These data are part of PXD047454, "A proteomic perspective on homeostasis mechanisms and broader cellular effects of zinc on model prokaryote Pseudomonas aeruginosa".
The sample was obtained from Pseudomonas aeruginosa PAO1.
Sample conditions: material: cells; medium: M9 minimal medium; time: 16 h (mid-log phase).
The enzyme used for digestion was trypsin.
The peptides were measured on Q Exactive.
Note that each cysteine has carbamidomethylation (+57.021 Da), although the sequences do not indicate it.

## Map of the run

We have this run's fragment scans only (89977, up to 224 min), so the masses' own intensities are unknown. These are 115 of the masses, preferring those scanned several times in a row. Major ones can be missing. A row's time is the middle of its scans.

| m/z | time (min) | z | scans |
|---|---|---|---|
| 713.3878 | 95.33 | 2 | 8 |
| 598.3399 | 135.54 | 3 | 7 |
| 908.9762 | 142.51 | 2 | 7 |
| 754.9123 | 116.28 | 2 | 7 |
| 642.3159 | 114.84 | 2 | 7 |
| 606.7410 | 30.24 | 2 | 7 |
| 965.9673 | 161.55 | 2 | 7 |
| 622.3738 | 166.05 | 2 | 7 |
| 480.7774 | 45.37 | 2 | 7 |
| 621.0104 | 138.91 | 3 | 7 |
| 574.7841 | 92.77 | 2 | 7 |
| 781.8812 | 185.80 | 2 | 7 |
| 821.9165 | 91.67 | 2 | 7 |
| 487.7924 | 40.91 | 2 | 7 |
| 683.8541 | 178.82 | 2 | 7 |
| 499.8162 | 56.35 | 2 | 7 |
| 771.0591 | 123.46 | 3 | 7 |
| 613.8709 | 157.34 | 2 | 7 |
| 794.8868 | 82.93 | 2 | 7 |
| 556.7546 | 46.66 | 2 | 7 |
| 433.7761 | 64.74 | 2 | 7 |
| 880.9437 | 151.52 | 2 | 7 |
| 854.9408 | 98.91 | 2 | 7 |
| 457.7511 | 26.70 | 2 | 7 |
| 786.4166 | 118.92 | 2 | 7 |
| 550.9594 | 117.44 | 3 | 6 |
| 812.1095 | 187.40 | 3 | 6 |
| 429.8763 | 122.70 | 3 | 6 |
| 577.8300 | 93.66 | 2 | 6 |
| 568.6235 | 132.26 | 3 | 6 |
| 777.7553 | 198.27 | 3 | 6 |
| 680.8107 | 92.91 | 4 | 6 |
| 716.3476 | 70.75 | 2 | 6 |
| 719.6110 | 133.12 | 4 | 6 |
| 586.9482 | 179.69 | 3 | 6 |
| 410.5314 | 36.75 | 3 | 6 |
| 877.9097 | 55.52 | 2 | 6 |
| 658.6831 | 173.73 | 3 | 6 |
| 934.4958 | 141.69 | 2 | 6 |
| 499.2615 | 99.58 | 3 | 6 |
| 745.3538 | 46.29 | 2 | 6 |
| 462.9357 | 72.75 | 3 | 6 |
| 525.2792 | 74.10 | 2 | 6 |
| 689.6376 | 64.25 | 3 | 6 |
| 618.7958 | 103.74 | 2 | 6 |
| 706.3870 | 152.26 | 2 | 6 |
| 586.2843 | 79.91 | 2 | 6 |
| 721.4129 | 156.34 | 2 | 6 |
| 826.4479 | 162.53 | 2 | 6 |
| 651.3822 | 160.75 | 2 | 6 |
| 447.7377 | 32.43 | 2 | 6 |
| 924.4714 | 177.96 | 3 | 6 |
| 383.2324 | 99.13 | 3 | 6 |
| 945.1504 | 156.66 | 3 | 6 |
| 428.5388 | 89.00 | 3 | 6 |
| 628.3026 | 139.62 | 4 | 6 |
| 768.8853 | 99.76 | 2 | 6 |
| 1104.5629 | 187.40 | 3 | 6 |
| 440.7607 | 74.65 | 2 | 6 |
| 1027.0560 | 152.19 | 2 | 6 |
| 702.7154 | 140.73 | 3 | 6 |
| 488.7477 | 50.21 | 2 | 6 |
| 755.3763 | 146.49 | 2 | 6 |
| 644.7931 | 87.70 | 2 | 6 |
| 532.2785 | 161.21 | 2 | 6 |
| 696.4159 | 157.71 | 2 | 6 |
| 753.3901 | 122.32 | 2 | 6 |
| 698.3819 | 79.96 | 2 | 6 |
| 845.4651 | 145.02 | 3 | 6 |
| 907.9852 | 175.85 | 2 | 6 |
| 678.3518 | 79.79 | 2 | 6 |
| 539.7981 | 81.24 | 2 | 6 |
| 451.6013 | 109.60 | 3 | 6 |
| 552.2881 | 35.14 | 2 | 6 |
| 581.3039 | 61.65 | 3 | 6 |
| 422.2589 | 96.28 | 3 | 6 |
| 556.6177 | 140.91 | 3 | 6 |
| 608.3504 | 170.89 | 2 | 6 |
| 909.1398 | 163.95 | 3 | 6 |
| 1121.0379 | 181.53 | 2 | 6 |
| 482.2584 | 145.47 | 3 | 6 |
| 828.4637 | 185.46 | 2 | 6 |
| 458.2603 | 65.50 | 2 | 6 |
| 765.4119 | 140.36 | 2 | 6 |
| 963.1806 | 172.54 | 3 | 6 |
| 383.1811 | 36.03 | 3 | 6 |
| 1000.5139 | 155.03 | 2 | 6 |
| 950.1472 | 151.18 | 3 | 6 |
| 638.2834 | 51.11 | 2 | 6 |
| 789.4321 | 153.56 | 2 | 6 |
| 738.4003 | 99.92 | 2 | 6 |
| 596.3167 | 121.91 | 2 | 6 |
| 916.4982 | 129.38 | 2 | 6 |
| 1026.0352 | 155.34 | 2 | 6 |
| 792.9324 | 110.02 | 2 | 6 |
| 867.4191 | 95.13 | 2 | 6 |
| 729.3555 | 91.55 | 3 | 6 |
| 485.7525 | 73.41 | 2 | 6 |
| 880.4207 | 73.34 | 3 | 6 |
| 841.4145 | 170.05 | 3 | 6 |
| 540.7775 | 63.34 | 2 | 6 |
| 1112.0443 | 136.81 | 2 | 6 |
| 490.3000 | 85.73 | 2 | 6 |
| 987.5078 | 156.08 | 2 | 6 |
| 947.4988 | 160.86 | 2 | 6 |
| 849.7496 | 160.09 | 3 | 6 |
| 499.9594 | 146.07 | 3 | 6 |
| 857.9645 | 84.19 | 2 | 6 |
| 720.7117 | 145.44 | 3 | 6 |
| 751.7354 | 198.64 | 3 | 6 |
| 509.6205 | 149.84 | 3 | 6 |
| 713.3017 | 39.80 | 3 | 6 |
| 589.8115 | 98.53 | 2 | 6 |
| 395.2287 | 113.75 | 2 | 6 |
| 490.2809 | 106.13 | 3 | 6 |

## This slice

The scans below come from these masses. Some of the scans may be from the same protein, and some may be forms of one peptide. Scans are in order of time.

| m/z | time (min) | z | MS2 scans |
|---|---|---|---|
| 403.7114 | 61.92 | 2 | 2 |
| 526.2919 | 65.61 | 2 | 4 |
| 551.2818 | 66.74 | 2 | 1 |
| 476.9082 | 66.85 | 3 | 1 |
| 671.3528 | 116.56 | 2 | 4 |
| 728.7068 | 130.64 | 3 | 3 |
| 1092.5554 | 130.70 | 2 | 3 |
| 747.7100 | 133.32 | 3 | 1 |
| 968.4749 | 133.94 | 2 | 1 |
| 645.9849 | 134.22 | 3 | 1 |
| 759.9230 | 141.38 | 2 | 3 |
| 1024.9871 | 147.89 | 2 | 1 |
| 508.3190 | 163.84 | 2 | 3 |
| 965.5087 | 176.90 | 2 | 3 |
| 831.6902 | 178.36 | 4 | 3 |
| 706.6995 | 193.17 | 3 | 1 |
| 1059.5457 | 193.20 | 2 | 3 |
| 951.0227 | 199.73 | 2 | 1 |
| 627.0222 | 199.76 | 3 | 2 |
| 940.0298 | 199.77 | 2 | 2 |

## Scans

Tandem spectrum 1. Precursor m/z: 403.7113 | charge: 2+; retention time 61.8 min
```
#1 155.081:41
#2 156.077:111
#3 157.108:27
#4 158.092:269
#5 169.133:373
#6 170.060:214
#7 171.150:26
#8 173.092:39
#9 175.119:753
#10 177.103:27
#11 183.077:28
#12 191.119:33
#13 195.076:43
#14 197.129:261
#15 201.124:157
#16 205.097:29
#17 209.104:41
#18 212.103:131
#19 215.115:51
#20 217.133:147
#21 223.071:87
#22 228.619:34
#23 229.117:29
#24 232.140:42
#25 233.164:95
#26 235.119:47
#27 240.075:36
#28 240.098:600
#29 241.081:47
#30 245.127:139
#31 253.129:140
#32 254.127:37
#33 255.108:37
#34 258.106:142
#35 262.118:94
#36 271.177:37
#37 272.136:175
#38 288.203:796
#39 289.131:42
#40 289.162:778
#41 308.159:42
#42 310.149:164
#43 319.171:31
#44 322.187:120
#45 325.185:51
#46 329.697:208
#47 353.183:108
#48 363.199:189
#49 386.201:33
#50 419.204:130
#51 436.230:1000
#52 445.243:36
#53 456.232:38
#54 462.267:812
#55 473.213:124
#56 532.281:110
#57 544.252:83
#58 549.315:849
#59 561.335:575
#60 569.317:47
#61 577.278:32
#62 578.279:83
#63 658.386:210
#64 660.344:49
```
Proposed sequence: EQLFGGR - confident, 99%
Identified fragments: y1-H2O+ = 157.108; y1-NH3+ = 158.092; y1+ = 175.119; int(FG-CO) = 177.103; int(FG) = 205.097; y2-NH3+ = 215.115; y2+ = 232.140; b2-H2O+ = 240.098; b2-NH3+ = 241.081; b2+ = 258.106; int(FGG) = 262.118; y3-NH3+ = 272.136; y3+ = 289.162; b3-H2O+ = 353.183; y4-NH3+ = 419.204; y4+ = 436.230; y5+ = 549.315; y6-NH3+ = 660.344
Another precursor seems to contribute: FPVVTSR/2 at m/z 403.23, with b2+ = 245.127; y3+ = 363.199; y4+ = 462.267; y5+ = 561.335; y6+ = 658.386

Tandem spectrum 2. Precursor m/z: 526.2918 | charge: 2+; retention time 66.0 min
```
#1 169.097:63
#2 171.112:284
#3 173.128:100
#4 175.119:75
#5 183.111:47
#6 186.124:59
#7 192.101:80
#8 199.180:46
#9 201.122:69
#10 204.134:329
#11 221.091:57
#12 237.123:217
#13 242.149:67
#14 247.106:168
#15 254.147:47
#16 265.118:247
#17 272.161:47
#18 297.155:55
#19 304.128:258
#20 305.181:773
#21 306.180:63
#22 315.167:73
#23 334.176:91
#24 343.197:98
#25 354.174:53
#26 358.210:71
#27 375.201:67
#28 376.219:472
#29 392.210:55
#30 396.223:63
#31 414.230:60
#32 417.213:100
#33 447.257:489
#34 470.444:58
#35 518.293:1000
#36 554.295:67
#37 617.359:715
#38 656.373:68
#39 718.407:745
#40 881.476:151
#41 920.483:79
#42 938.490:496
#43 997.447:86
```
Proposed sequence: LGYTVAAATGK - confident, 99%
Identified fragments: b2+ = 171.112; int(TV-CO) = 173.128; int(TV-H2O) = 183.111; y2-H2O+ = 186.124; int(TV) = 201.122; y2+ = 204.134; int(GY) = 221.091; int(YT-CO) = 237.123; int(VAA) = 242.149; int(YT-H2O) = 247.106; int(TVA-H2O) = 254.147; int(YT) = 265.118; int(TVA) = 272.161; y3+ = 305.181; a3+ = 306.180; int(AAAT) = 315.167; b3+ = 334.176; int(TVAA) = 343.197; y4-H2O+ = 358.210; y4+ = 376.219; b4-H2O+ = 417.213; y5+ = 447.257; y6+ = 518.293; y7+ = 617.359; y8+ = 718.407; y9+ = 881.476; y10-H2O+ = 920.483; y10+ = 938.490

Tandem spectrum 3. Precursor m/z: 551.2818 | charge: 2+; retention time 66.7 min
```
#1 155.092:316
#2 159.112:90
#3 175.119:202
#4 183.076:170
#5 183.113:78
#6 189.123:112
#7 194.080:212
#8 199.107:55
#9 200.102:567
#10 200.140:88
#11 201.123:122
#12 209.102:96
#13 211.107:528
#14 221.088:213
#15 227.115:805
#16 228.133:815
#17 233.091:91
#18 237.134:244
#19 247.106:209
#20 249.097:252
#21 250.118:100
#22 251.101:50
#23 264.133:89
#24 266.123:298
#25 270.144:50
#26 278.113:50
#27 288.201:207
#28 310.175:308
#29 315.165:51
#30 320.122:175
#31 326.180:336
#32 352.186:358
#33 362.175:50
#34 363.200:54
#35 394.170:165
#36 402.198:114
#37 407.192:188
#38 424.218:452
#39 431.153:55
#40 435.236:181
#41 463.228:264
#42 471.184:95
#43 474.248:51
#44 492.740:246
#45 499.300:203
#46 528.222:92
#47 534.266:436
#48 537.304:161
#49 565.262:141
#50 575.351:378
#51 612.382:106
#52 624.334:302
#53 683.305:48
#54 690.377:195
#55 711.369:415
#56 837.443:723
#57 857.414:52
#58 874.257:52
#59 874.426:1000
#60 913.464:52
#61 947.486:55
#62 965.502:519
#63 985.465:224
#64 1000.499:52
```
Proposed sequence: VQYSSLNYK - confident, 99%
Identified fragments: a2+ = 200.140; b2-NH3+ = 211.107; b2+ = 228.133; y2+ = 310.175; int(SLN) = 315.165; a3+ = 363.200; int(SSLN) = 402.198; y3-NH3+ = 407.192; y3+ = 424.218; y8-H2O++ = 492.740; y4+ = 537.304; b5+ = 565.262; y5+ = 624.334; y6+ = 711.369; y7+ = 874.426; y8-NH3+ = 985.465
Another precursor seems to contribute: HQFDIVSTR/2 at m/z 551.78, with y1+ = 175.119; b2+ = 266.123; b4+ = 528.222; y5+ = 575.351; y6+ = 690.377; y7+ = 837.443; y8+ = 965.502

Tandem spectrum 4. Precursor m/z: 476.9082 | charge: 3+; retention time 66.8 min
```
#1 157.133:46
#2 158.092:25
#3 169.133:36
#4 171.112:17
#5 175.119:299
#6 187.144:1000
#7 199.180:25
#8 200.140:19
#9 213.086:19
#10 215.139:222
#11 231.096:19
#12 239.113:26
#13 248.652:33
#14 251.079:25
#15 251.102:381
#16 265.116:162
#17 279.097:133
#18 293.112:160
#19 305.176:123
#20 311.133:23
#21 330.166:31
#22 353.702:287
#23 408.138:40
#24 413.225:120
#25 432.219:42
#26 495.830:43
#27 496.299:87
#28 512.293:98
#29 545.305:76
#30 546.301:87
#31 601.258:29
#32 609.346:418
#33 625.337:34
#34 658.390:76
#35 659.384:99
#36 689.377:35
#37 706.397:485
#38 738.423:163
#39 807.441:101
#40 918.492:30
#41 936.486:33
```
Proposed sequence: TLDYETPPVTHR - confident, 99%
Identified fragments: y1-NH3+ = 158.092; y1+ = 175.119; a2+ = 187.144; int(ET-H2O) = 213.086; b2+ = 215.139; int(ET) = 231.096; int(TH) = 239.113; int(DY-CO) = 251.102; int(YE-CO) = 265.116; int(DY) = 279.097; int(YE) = 293.112; y5++ = 305.176; b3+ = 330.166; y6++ = 353.702; int(DYE) = 408.138; y3+ = 413.225; y4+ = 512.293; y5+ = 609.346; y6-NH3+ = 689.377; y6+ = 706.397; y7+ = 807.441; y8+ = 936.486

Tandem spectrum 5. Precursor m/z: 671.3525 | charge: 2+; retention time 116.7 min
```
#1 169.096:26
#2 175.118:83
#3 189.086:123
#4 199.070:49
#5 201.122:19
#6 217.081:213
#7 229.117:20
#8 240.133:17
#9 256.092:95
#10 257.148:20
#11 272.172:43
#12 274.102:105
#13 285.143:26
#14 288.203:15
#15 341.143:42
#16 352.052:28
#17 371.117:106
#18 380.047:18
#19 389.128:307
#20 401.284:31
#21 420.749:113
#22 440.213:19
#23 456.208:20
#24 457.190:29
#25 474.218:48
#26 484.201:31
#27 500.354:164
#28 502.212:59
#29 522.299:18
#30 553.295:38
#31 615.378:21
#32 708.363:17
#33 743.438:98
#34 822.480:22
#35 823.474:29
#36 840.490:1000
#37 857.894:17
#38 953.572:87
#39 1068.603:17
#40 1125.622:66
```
Proposed sequence: DTGDLPAGDVLIR - confident, 99%
Identified fragments: int(PA) = 169.096; y1+ = 175.118; a2+ = 189.086; b2-H2O+ = 199.070; int(DL-CO) = 201.122; b2+ = 217.081; int(DL) = 229.117; b3-H2O+ = 256.092; b3+ = 274.102; y2+ = 288.203; int(PAGD) = 341.143; b4-H2O+ = 371.117; b4+ = 389.128; y3+ = 401.284; y8++ = 420.749; int(PAGDV) = 440.213; a5+ = 474.218; b5-H2O+ = 484.201; y4+ = 500.354; b5+ = 502.212; int(PAGDVL) = 553.295; y5+ = 615.378; y7+ = 743.438; y8-H2O+ = 822.480; y8+ = 840.490; y9+ = 953.572; y10+ = 1068.603; y11+ = 1125.622

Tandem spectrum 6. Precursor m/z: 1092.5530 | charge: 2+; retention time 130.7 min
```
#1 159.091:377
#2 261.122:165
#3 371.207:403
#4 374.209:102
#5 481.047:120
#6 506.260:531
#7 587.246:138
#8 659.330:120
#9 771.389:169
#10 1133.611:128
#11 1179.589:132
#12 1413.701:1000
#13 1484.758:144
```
Proposed sequence: ALWVTEAPHGVYETQVVER - tentative, 60%
Identified fragments: imm(W) = 159.091; b3+ = 371.207; b7+ = 771.389; y10+ = 1179.589; y12+ = 1413.701; y13+ = 1484.758

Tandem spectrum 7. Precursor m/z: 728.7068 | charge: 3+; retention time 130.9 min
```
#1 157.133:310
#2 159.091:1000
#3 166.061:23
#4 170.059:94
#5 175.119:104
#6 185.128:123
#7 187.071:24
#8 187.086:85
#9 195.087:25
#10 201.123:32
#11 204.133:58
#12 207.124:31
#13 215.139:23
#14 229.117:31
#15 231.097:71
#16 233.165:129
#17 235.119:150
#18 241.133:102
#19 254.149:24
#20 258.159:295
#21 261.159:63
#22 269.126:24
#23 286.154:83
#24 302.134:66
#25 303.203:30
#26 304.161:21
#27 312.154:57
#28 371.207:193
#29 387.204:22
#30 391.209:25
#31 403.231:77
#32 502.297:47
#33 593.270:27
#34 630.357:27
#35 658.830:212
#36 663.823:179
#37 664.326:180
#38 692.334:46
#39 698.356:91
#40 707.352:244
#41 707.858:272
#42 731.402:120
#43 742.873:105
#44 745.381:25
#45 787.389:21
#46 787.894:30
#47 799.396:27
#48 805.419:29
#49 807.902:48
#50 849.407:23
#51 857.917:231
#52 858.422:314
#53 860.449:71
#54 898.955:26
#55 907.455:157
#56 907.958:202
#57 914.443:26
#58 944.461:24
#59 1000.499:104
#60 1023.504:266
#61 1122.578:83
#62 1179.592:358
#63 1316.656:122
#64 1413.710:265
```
Proposed sequence: ALWVTEAPHGVYETQVVER - confident, 99%
Identified fragments: a2+ = 157.133; imm(W) = 159.091; y1+ = 175.119; b2+ = 185.128; int(HG) = 195.087; int(VT) = 201.123; int(PH-CO) = 207.124; int(VE) = 229.117; int(TE) = 231.097; int(PH) = 235.119; y2-H2O+ = 286.154; int(TEA) = 302.134; y2+ = 304.161; b3+ = 371.207; int(WVT) = 387.204; int(PHGV) = 391.209; y3+ = 403.231; y4+ = 502.297; y5+ = 630.357; y11++ = 658.830; y12-H2O++ = 698.356; y12++ = 707.352; y12++ M+1 = 707.858; y6+ = 731.402; y13++ = 742.873; y15-NH3++ = 849.407; y15++ = 857.917; y15++ M+1 = 858.422; y7+ = 860.449; y16-NH3++ = 898.955; y16++ = 907.455; y16++ M+1 = 907.958; y17++ = 1000.499; y8+ = 1023.504; y9+ = 1122.578; y10+ = 1179.592; y11+ = 1316.656; y12+ = 1413.710

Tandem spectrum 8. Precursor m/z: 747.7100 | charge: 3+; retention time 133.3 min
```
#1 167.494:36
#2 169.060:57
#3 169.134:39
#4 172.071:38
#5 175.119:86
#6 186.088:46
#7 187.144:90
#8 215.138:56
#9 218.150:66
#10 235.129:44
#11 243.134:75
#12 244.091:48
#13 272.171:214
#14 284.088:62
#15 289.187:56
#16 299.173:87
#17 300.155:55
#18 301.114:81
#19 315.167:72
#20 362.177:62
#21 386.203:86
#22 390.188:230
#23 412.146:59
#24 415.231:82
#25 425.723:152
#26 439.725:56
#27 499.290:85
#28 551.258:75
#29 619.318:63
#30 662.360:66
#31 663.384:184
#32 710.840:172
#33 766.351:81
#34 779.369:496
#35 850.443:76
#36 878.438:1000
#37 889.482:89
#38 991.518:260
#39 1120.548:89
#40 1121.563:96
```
Proposed sequence: [Gln->pyro-Glu]-QVFQVHGVDRHEHVVCRR - tentative, 60%
Identified fragments: y1+ = 175.119; b7++ = 390.188; b8++ = 439.725; b7+ = 779.369; a8+ = 850.443; b8+ = 878.438

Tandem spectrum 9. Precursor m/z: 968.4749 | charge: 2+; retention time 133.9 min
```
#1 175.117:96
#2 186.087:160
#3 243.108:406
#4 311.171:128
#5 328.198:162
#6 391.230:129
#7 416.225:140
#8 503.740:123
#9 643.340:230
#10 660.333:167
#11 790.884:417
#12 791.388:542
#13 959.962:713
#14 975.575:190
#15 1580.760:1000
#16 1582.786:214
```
Proposed sequence: QGGLPDDYDSEVLRPFK - fairly confident, 90%
Identified fragments: b2+ = 186.087; b3+ = 243.108; y3+ = 391.230; y13++ = 790.884; y13++ M+1 = 791.388; prec-NH3++ = 959.962; y8+ = 975.575; y13+ = 1580.760

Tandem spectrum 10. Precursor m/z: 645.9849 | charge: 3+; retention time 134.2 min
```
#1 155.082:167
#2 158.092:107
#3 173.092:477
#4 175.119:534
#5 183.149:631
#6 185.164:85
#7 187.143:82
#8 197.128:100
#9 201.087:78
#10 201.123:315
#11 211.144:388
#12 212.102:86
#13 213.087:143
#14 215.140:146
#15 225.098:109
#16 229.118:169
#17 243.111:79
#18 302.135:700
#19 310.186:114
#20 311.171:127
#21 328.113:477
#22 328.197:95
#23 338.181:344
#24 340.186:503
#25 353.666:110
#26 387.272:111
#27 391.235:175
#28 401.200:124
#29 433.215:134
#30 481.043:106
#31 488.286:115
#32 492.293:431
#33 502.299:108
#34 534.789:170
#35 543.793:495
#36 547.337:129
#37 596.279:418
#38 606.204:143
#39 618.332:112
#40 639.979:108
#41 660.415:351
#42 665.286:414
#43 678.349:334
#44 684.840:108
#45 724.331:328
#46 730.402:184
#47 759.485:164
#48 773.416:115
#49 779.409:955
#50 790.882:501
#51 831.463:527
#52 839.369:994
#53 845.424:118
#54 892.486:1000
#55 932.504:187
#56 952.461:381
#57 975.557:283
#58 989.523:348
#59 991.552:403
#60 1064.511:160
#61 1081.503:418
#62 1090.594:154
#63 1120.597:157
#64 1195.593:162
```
The same neutral mass as scan 9, at another charge and at about the same time. Shared peaks include that scan's b3+, y3+, y8+ and y13++.
Proposed sequence: QGGLPDDYDSEVLRPFK - confident, 99%
Identified fragments: a2+ = 158.092; b3-H2O+ = 225.098; b3+ = 243.111; b4-H2O+ = 338.181; y3+ = 391.235; y8++ = 488.286; y4+ = 547.337; y10-H2O++ = 618.332; prec-H2O+++ = 639.979; y5+ = 660.415; b7-H2O+ = 665.286; y11++ = 684.840; y6+ = 759.485; y13++ = 790.882; y8+ = 975.557; y9+ = 1090.594

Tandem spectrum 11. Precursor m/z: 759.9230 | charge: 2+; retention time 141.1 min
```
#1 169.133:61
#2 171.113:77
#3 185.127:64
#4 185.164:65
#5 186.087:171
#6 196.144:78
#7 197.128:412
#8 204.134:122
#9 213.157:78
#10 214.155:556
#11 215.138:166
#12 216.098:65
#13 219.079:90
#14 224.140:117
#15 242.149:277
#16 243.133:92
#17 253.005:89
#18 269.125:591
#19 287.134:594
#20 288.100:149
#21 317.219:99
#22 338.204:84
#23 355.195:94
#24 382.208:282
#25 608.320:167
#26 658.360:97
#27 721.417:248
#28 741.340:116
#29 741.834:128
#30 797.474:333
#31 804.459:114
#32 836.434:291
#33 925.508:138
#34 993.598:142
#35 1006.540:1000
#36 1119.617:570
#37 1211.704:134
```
Proposed sequence: ANTLLGIDISSTSVK - confident, 99%
Identified fragments: int(LG) = 171.113; b2+ = 186.087; int(TL-H2O) = 197.128; int(TL) = 215.138; int(NT) = 216.098; b3-H2O+ = 269.125; b3+ = 287.134; b4-H2O+ = 382.208; y6+ = 608.320; y7+ = 721.417; y8+ = 836.434; y10+ = 1006.540; y11+ = 1119.617

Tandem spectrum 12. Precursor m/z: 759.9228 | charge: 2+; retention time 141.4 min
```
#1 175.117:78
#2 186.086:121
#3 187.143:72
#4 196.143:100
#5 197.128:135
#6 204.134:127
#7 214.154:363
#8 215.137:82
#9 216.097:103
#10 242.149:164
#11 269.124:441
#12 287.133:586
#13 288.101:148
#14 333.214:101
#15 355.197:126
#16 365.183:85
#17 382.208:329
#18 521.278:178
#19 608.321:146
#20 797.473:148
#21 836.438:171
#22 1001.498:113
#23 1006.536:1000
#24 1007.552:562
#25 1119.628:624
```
Same precursor as scan 11 and at about the same time. Shared peaks include scan 11's b2+, b3+, y6+, y8+, y10+ and y11+.
Proposed sequence: ANTLLGIDISSTSVK - confident, 99%
Identified fragments: b2+ = 186.086; int(TL-CO) = 187.143; int(TL-H2O) = 197.128; int(TL) = 215.137; int(NT) = 216.097; b3-H2O+ = 269.124; b3+ = 287.133; y3+ = 333.214; b4-H2O+ = 382.208; y6+ = 608.321; y8+ = 836.438; y10+ = 1006.536; y11+ = 1119.628

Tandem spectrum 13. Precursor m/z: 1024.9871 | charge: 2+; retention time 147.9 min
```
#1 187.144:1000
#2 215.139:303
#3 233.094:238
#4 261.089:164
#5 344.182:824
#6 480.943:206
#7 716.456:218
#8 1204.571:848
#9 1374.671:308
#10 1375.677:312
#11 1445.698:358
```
Proposed sequence: TIEMEAGLSEDELENQLK - fairly confident, 90%
Identified fragments: a2+ = 187.144; b2+ = 215.139; int(EM-CO) = 233.094; int(EM) = 261.089; b3+ = 344.182; y10+ = 1204.571; y12+ = 1374.671; y12+ M+1 = 1375.677; y13+ = 1445.698

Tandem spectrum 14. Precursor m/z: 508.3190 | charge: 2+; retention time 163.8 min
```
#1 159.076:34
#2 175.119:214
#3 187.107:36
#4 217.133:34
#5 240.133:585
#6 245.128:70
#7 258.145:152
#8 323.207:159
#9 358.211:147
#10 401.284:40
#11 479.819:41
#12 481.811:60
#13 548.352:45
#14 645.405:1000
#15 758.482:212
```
Proposed sequence: ASVLPFILR - confident, 99%
Identified fragments: b2+ = 159.076; y1+ = 175.119; int(SV) = 187.107; int(PF-CO) = 217.133; b3-H2O+ = 240.133; int(PF) = 245.128; b3+ = 258.145; y5++ = 323.207; int(LPF) = 358.211; y3+ = 401.284; y4+ = 548.352; y5+ = 645.405; y6+ = 758.482

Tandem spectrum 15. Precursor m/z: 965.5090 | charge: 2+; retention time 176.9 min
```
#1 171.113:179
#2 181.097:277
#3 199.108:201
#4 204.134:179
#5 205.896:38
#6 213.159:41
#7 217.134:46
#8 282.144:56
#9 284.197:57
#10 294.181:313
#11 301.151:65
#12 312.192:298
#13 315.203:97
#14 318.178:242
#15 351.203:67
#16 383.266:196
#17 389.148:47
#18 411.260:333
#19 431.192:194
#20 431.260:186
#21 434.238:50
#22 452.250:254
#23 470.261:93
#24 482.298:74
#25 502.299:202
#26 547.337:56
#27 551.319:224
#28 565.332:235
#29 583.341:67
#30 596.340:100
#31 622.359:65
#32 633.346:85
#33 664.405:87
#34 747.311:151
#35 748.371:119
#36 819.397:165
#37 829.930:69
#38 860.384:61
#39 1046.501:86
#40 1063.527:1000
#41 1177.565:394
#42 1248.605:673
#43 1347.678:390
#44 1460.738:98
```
Proposed sequence: IGTPTLVANPFADMALNGK - confident, 99%
Identified fragments: b2+ = 171.113; int(TP-H2O) = 181.097; int(TP) = 199.108; y2+ = 204.134; int(LV) = 213.159; int(LVA) = 284.197; int(PTL-H2O) = 294.181; y3-NH3+ = 301.151; int(PTL) = 312.192; y3+ = 318.178; b4-H2O+ = 351.203; int(ADMA) = 389.148; int(PTLV) = 411.260; int(PFAD) = 431.192; y4+ = 431.260; b5-H2O+ = 452.250; b5+ = 470.261; int(PTLVA) = 482.298; y5+ = 502.299; b6-H2O+ = 565.332; b6+ = 583.341; int(PTLVAN) = 596.340; y6+ = 633.346; b7-H2O+ = 664.405; y7+ = 748.371; y8+ = 819.397; y16++ = 829.930; y10-NH3+ = 1046.501; y10+ = 1063.527; y11+ = 1177.565; y12+ = 1248.605; y13+ = 1347.678; y14+ = 1460.738

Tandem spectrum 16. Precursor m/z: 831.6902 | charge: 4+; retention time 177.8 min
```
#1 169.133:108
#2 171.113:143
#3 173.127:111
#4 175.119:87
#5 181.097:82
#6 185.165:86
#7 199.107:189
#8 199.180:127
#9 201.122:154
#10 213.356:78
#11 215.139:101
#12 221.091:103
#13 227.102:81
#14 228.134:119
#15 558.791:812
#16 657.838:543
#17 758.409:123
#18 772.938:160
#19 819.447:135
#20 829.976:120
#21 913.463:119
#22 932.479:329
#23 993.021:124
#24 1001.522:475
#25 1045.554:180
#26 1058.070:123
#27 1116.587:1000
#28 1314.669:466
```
Proposed sequence: [Acetyl]-SELSPLTIVTACRLELALTPVPM[Oxidation]PVMPSSR - doubtful, 30%; or [Acetyl]-SELSPLTIVTACRLELALTPVPMPVM[Oxidation]PSSR - doubtful, 20%
Too few site-determining ions to place the modification firmly.
Identified fragments for the leading candidate: y1+ = 175.119; y10++ = 558.791; y12++ = 657.838; b12+ = 1314.669

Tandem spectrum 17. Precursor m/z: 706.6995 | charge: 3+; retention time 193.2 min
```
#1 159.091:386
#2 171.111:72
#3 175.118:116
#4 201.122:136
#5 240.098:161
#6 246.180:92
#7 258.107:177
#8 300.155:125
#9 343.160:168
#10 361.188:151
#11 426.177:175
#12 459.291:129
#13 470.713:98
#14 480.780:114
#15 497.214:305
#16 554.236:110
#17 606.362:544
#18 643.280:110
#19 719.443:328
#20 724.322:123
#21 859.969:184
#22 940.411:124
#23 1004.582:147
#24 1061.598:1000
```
Proposed sequence: EQWAGAVDTVGGDILFNVVK - fairly confident, 90%
Identified fragments: imm(W) = 159.091; int(AV) = 171.111; int(TV) = 201.122; b2-H2O+ = 240.098; y2+ = 246.180; b2+ = 258.107; int(GAVD) = 343.160; int(FNV) = 361.188; b3-H2O+ = 426.177; y4+ = 459.291; b4-H2O+ = 497.214; b5-H2O+ = 554.236; y5+ = 606.362; b6+ = 643.280; y6+ = 719.443; b9-H2O+ = 940.411; y9+ = 1004.582; y10+ = 1061.598

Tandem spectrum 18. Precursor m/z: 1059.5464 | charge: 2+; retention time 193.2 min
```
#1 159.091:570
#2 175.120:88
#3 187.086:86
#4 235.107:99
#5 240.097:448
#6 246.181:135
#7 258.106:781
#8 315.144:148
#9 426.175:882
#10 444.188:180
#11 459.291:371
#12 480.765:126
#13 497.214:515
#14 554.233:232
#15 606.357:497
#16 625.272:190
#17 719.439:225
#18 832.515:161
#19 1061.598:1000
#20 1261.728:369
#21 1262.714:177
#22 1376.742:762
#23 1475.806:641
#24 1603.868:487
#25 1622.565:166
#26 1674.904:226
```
Same neutral mass as scan 17, at another charge and at about the same time. Shared peaks include scan 17's b2+, y2+, y4+, y5+, y6+ and y10+.
Proposed sequence: EQWAGAVDTVGGDILFNVVK - confident, 99%
Identified fragments: imm(W) = 159.091; b2-H2O+ = 240.097; y2+ = 246.181; b2+ = 258.106; int(QW) = 315.144; b3-H2O+ = 426.175; b3+ = 444.188; y4+ = 459.291; b4-H2O+ = 497.214; b5-H2O+ = 554.233; y5+ = 606.357; b6-H2O+ = 625.272; y6+ = 719.439; y7+ = 832.515; y10+ = 1061.598; y12+ = 1261.728; y13+ = 1376.742; y14+ = 1475.806; y16+ = 1603.868; y17+ = 1674.904

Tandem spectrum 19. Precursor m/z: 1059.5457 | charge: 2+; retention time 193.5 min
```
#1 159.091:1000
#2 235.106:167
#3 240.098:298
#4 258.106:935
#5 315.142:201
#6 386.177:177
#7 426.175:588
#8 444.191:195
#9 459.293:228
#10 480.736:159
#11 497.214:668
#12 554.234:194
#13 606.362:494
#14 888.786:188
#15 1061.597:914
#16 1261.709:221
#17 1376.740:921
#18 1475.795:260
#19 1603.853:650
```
The same neutral mass as scan 17, in a different charge state and at about the same time. The peaks in common include that scan's b2+, y4+, y5+ and y10+.
Proposed sequence: EQWAGAVDTVGGDILFNVVK - fairly confident, 90%
Identified fragments: imm(W) = 159.091; b2-H2O+ = 240.098; b2+ = 258.106; int(QW) = 315.142; b3-H2O+ = 426.175; b3+ = 444.191; y4+ = 459.293; b4-H2O+ = 497.214; b5-H2O+ = 554.234; y5+ = 606.362; y10+ = 1061.597; y12+ = 1261.709; y13+ = 1376.740; y14+ = 1475.795; y16+ = 1603.853

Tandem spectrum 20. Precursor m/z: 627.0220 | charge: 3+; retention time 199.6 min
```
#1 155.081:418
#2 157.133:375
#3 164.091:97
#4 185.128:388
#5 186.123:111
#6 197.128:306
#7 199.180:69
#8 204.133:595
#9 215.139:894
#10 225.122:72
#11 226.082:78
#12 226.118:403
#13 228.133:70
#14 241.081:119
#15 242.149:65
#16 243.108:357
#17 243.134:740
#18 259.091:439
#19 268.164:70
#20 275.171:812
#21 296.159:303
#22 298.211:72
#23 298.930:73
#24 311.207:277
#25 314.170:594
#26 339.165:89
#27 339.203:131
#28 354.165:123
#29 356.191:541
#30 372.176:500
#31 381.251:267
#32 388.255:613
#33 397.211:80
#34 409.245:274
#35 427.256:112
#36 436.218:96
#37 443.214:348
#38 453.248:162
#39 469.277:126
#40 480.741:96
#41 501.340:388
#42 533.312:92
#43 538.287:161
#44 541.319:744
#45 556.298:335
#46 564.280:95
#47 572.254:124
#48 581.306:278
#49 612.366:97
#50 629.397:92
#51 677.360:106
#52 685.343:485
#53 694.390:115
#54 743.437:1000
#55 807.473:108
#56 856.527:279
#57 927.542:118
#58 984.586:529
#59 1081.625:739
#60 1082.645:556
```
Proposed sequence: EIALEELPGAINQILAGK - confident, 99%
Identified fragments: int(PG) = 155.081; int(IA-CO) = 157.133; int(IA) = 185.128; y2-H2O+ = 186.123; y2+ = 204.133; a2+ = 215.139; b2-H2O+ = 225.122; int(PGA) = 226.118; int(IN) = 228.133; int(EE-H2O) = 241.081; int(QI) = 242.149; int(NQ) = 243.108; b2+ = 243.134; int(EE) = 259.091; int(LPG) = 268.164; y3+ = 275.171; b3-H2O+ = 296.159; int(IAL) = 298.211; b3+ = 314.170; int(LPGA) = 339.203; int(LEE-H2O) = 354.165; int(INQ) = 356.191; int(LEE) = 372.176; y4+ = 388.255; int(ELPG) = 397.211; b4-H2O+ = 409.245; b4+ = 427.256; int(ALEE) = 443.214; int(PGAIN) = 453.248; int(INQI) = 469.277; y5+ = 501.340; b5-H2O+ = 538.287; y11++ = 541.319; b5+ = 556.298; int(PGAINQ) = 581.306; y6-NH3+ = 612.366; y6+ = 629.397; b6+ = 685.343; y7+ = 743.437; y8+ = 856.527; y10+ = 984.586; y11+ = 1081.625

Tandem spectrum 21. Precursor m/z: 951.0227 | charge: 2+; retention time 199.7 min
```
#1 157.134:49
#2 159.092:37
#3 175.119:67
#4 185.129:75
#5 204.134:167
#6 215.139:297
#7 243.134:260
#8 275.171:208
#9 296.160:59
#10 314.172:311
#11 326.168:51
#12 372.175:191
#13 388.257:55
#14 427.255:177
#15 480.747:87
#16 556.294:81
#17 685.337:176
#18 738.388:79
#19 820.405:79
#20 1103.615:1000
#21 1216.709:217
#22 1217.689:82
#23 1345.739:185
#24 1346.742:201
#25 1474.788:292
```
Proposed sequence: not identified

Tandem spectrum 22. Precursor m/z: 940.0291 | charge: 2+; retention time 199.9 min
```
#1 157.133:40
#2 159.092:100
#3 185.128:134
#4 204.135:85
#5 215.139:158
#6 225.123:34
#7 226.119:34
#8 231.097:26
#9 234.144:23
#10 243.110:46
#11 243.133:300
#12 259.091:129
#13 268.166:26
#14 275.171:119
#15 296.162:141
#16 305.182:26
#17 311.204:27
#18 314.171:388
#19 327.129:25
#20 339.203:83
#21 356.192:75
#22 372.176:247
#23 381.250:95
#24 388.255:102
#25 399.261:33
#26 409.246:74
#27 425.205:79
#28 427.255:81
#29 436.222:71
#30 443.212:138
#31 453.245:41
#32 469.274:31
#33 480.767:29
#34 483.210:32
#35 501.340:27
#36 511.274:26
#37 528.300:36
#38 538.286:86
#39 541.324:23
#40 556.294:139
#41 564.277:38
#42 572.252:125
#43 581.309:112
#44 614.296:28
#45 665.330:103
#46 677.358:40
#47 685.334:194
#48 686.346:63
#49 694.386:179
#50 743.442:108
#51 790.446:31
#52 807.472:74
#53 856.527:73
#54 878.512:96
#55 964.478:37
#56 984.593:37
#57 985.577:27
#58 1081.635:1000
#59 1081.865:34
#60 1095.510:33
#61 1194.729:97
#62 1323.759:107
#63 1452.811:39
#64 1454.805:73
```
Same neutral mass as scan 20, at another charge and at about the same time. Shared peaks include scan 20's y3+, y4+, y5+, y7+, y8+, y10+, y11+ and y11++.
Proposed sequence: EIALEELPGAINQILAGK - confident, 99%
Identified fragments: int(IA-CO) = 157.133; int(IA) = 185.128; y2+ = 204.135; a2+ = 215.139; b2-H2O+ = 225.123; int(PGA) = 226.119; int(EE-CO) = 231.097; int(NQ) = 243.110; b2+ = 243.133; int(EE) = 259.091; int(LPG) = 268.166; y3+ = 275.171; b3-H2O+ = 296.162; b3+ = 314.171; int(LPGA) = 339.203; int(INQ) = 356.192; int(LEE) = 372.176; y4+ = 388.255; a4+ = 399.261; b4-H2O+ = 409.246; b4+ = 427.255; int(ALEE) = 443.212; int(PGAIN) = 453.245; int(INQI) = 469.274; y5+ = 501.340; a5+ = 528.300; b5-H2O+ = 538.286; y11++ = 541.324; b5+ = 556.294; b6+ = 685.334; y7+ = 743.442; y8+ = 856.527; y10+ = 984.593; y11+ = 1081.635; y12+ = 1194.729; y13+ = 1323.759; y14+ = 1452.811

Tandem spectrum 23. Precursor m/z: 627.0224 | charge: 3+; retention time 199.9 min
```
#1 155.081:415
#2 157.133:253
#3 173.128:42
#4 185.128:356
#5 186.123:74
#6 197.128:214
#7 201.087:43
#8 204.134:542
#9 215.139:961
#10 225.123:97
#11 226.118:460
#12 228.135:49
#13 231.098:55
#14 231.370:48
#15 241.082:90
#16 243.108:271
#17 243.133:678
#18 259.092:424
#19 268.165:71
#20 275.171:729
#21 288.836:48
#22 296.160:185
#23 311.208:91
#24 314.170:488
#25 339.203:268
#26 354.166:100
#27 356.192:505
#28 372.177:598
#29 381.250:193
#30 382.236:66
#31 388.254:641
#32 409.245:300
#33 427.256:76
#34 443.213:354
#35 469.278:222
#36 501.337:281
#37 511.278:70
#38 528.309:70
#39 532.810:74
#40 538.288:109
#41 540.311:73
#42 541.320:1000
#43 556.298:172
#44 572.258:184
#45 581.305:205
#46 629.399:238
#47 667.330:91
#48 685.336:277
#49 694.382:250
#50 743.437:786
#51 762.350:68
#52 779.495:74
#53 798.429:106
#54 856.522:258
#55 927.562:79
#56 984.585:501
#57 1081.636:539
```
Same precursor as scan 20 and at about the same time. Shared peaks include scan 20's y4+, y5+, y6+, y7+, y8+, y10+, y11+ and y11++.
Proposed sequence: EIALEELPGAINQILAGK - confident, 99%
Identified fragments: int(PG) = 155.081; int(IA-CO) = 157.133; int(IA) = 185.128; y2-H2O+ = 186.123; y2+ = 204.134; a2+ = 215.139; b2-H2O+ = 225.123; int(PGA) = 226.118; int(IN) = 228.135; int(EE-CO) = 231.098; int(EE-H2O) = 241.082; int(NQ) = 243.108; b2+ = 243.133; int(EE) = 259.092; int(LPG) = 268.165; y3+ = 275.171; b3-H2O+ = 296.160; b3+ = 314.170; int(LPGA) = 339.203; int(LEE-H2O) = 354.166; int(INQ) = 356.192; int(LEE) = 372.177; y4+ = 388.254; b4-H2O+ = 409.245; b4+ = 427.256; int(ALEE) = 443.213; int(INQI) = 469.278; y5+ = 501.337; y11-NH3++ = 532.810; b5-H2O+ = 538.288; y11++ = 541.320; b5+ = 556.298; int(PGAINQ) = 581.305; y6+ = 629.399; b6-H2O+ = 667.330; b6+ = 685.336; y7+ = 743.437; b7+ = 798.429; y8+ = 856.522; y9+ = 927.562; y10+ = 984.585; y11+ = 1081.636

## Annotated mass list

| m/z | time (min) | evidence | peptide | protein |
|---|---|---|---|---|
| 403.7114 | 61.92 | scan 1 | EQLFGGR | pilM |
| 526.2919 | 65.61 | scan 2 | LGYTVAAATGK | Probable oxidoreductase (Q9I2R2) |
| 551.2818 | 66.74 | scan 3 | VQYSSLNYK | Probable oxidoreductase (Q9I2R2) |
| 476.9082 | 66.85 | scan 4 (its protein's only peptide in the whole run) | TLDYETPPVTHR | PA3539 (or a close relative) (rests on one peptide) |
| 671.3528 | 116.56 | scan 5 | DTGDLPAGDVLIR | Probable oxidoreductase (Q9I2R2) |
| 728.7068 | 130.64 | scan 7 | ALWVTEAPHGVYETQVVER | Probable oxidoreductase (Q9I2R2) |
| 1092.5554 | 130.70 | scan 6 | ALWVTEAPHGVYETQVVER (uncertain) | Probable oxidoreductase (Q9I2R2), if the peptide is right |
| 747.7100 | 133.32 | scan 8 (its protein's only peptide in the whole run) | [Gln->pyro-Glu]-QVFQVHGVDRHEHVVCRR (uncertain) | PA0445, if the peptide is right (rests on one peptide) |
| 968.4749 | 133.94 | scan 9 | QGGLPDDYDSEVLRPFK | pilM |
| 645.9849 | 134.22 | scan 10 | QGGLPDDYDSEVLRPFK | pilM |
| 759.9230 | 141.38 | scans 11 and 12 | ANTLLGIDISSTSVK | pilM |
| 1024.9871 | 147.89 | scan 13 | TIEMEAGLSEDELENQLK | pilM |
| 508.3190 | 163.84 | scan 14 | ASVLPFILR | Probable oxidoreductase (Q9I2R2) |
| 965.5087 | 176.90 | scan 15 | IGTPTLVANPFADMALNGK | pilM |
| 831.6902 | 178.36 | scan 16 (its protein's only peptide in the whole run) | [Acetyl]-SELSPLTIVTACRLELALTPVPM[Oxidation]PVMPSSR (only a guess) | Uncharacterized protein (A0A385FW44), if the peptide is right (rests on one peptide) |
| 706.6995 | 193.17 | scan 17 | EQWAGAVDTVGGDILFNVVK | Probable oxidoreductase (Q9I2R2) |
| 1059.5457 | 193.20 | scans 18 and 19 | EQWAGAVDTVGGDILFNVVK | Probable oxidoreductase (Q9I2R2) |
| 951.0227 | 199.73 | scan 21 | not assigned | - |
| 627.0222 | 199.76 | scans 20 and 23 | EIALEELPGAINQILAGK | Probable oxidoreductase (Q9I2R2) |
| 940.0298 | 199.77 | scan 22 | EIALEELPGAINQILAGK | Probable oxidoreductase (Q9I2R2) |

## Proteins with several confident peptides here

- Scans 1, 9, 10, 11, 12, 13 and 15: 5 peptides of Type IV pilus inner membrane component PilM (pilM, G3XD28). These scans cover residues 9-23, 91-108, 220-226, 249-265 and 311-329 of its 354 residues.
- Scans 2, 3, 5, 7, 14, 17, 18, 19, 20, 22 and 23: 7 peptides of Probable oxidoreductase (PA1833, Q9I2R2). These scans cover residues 6-46, 174-184, 216-235, 256-264 and 303-320 of its 330 residues. Scan 6 may belong here too.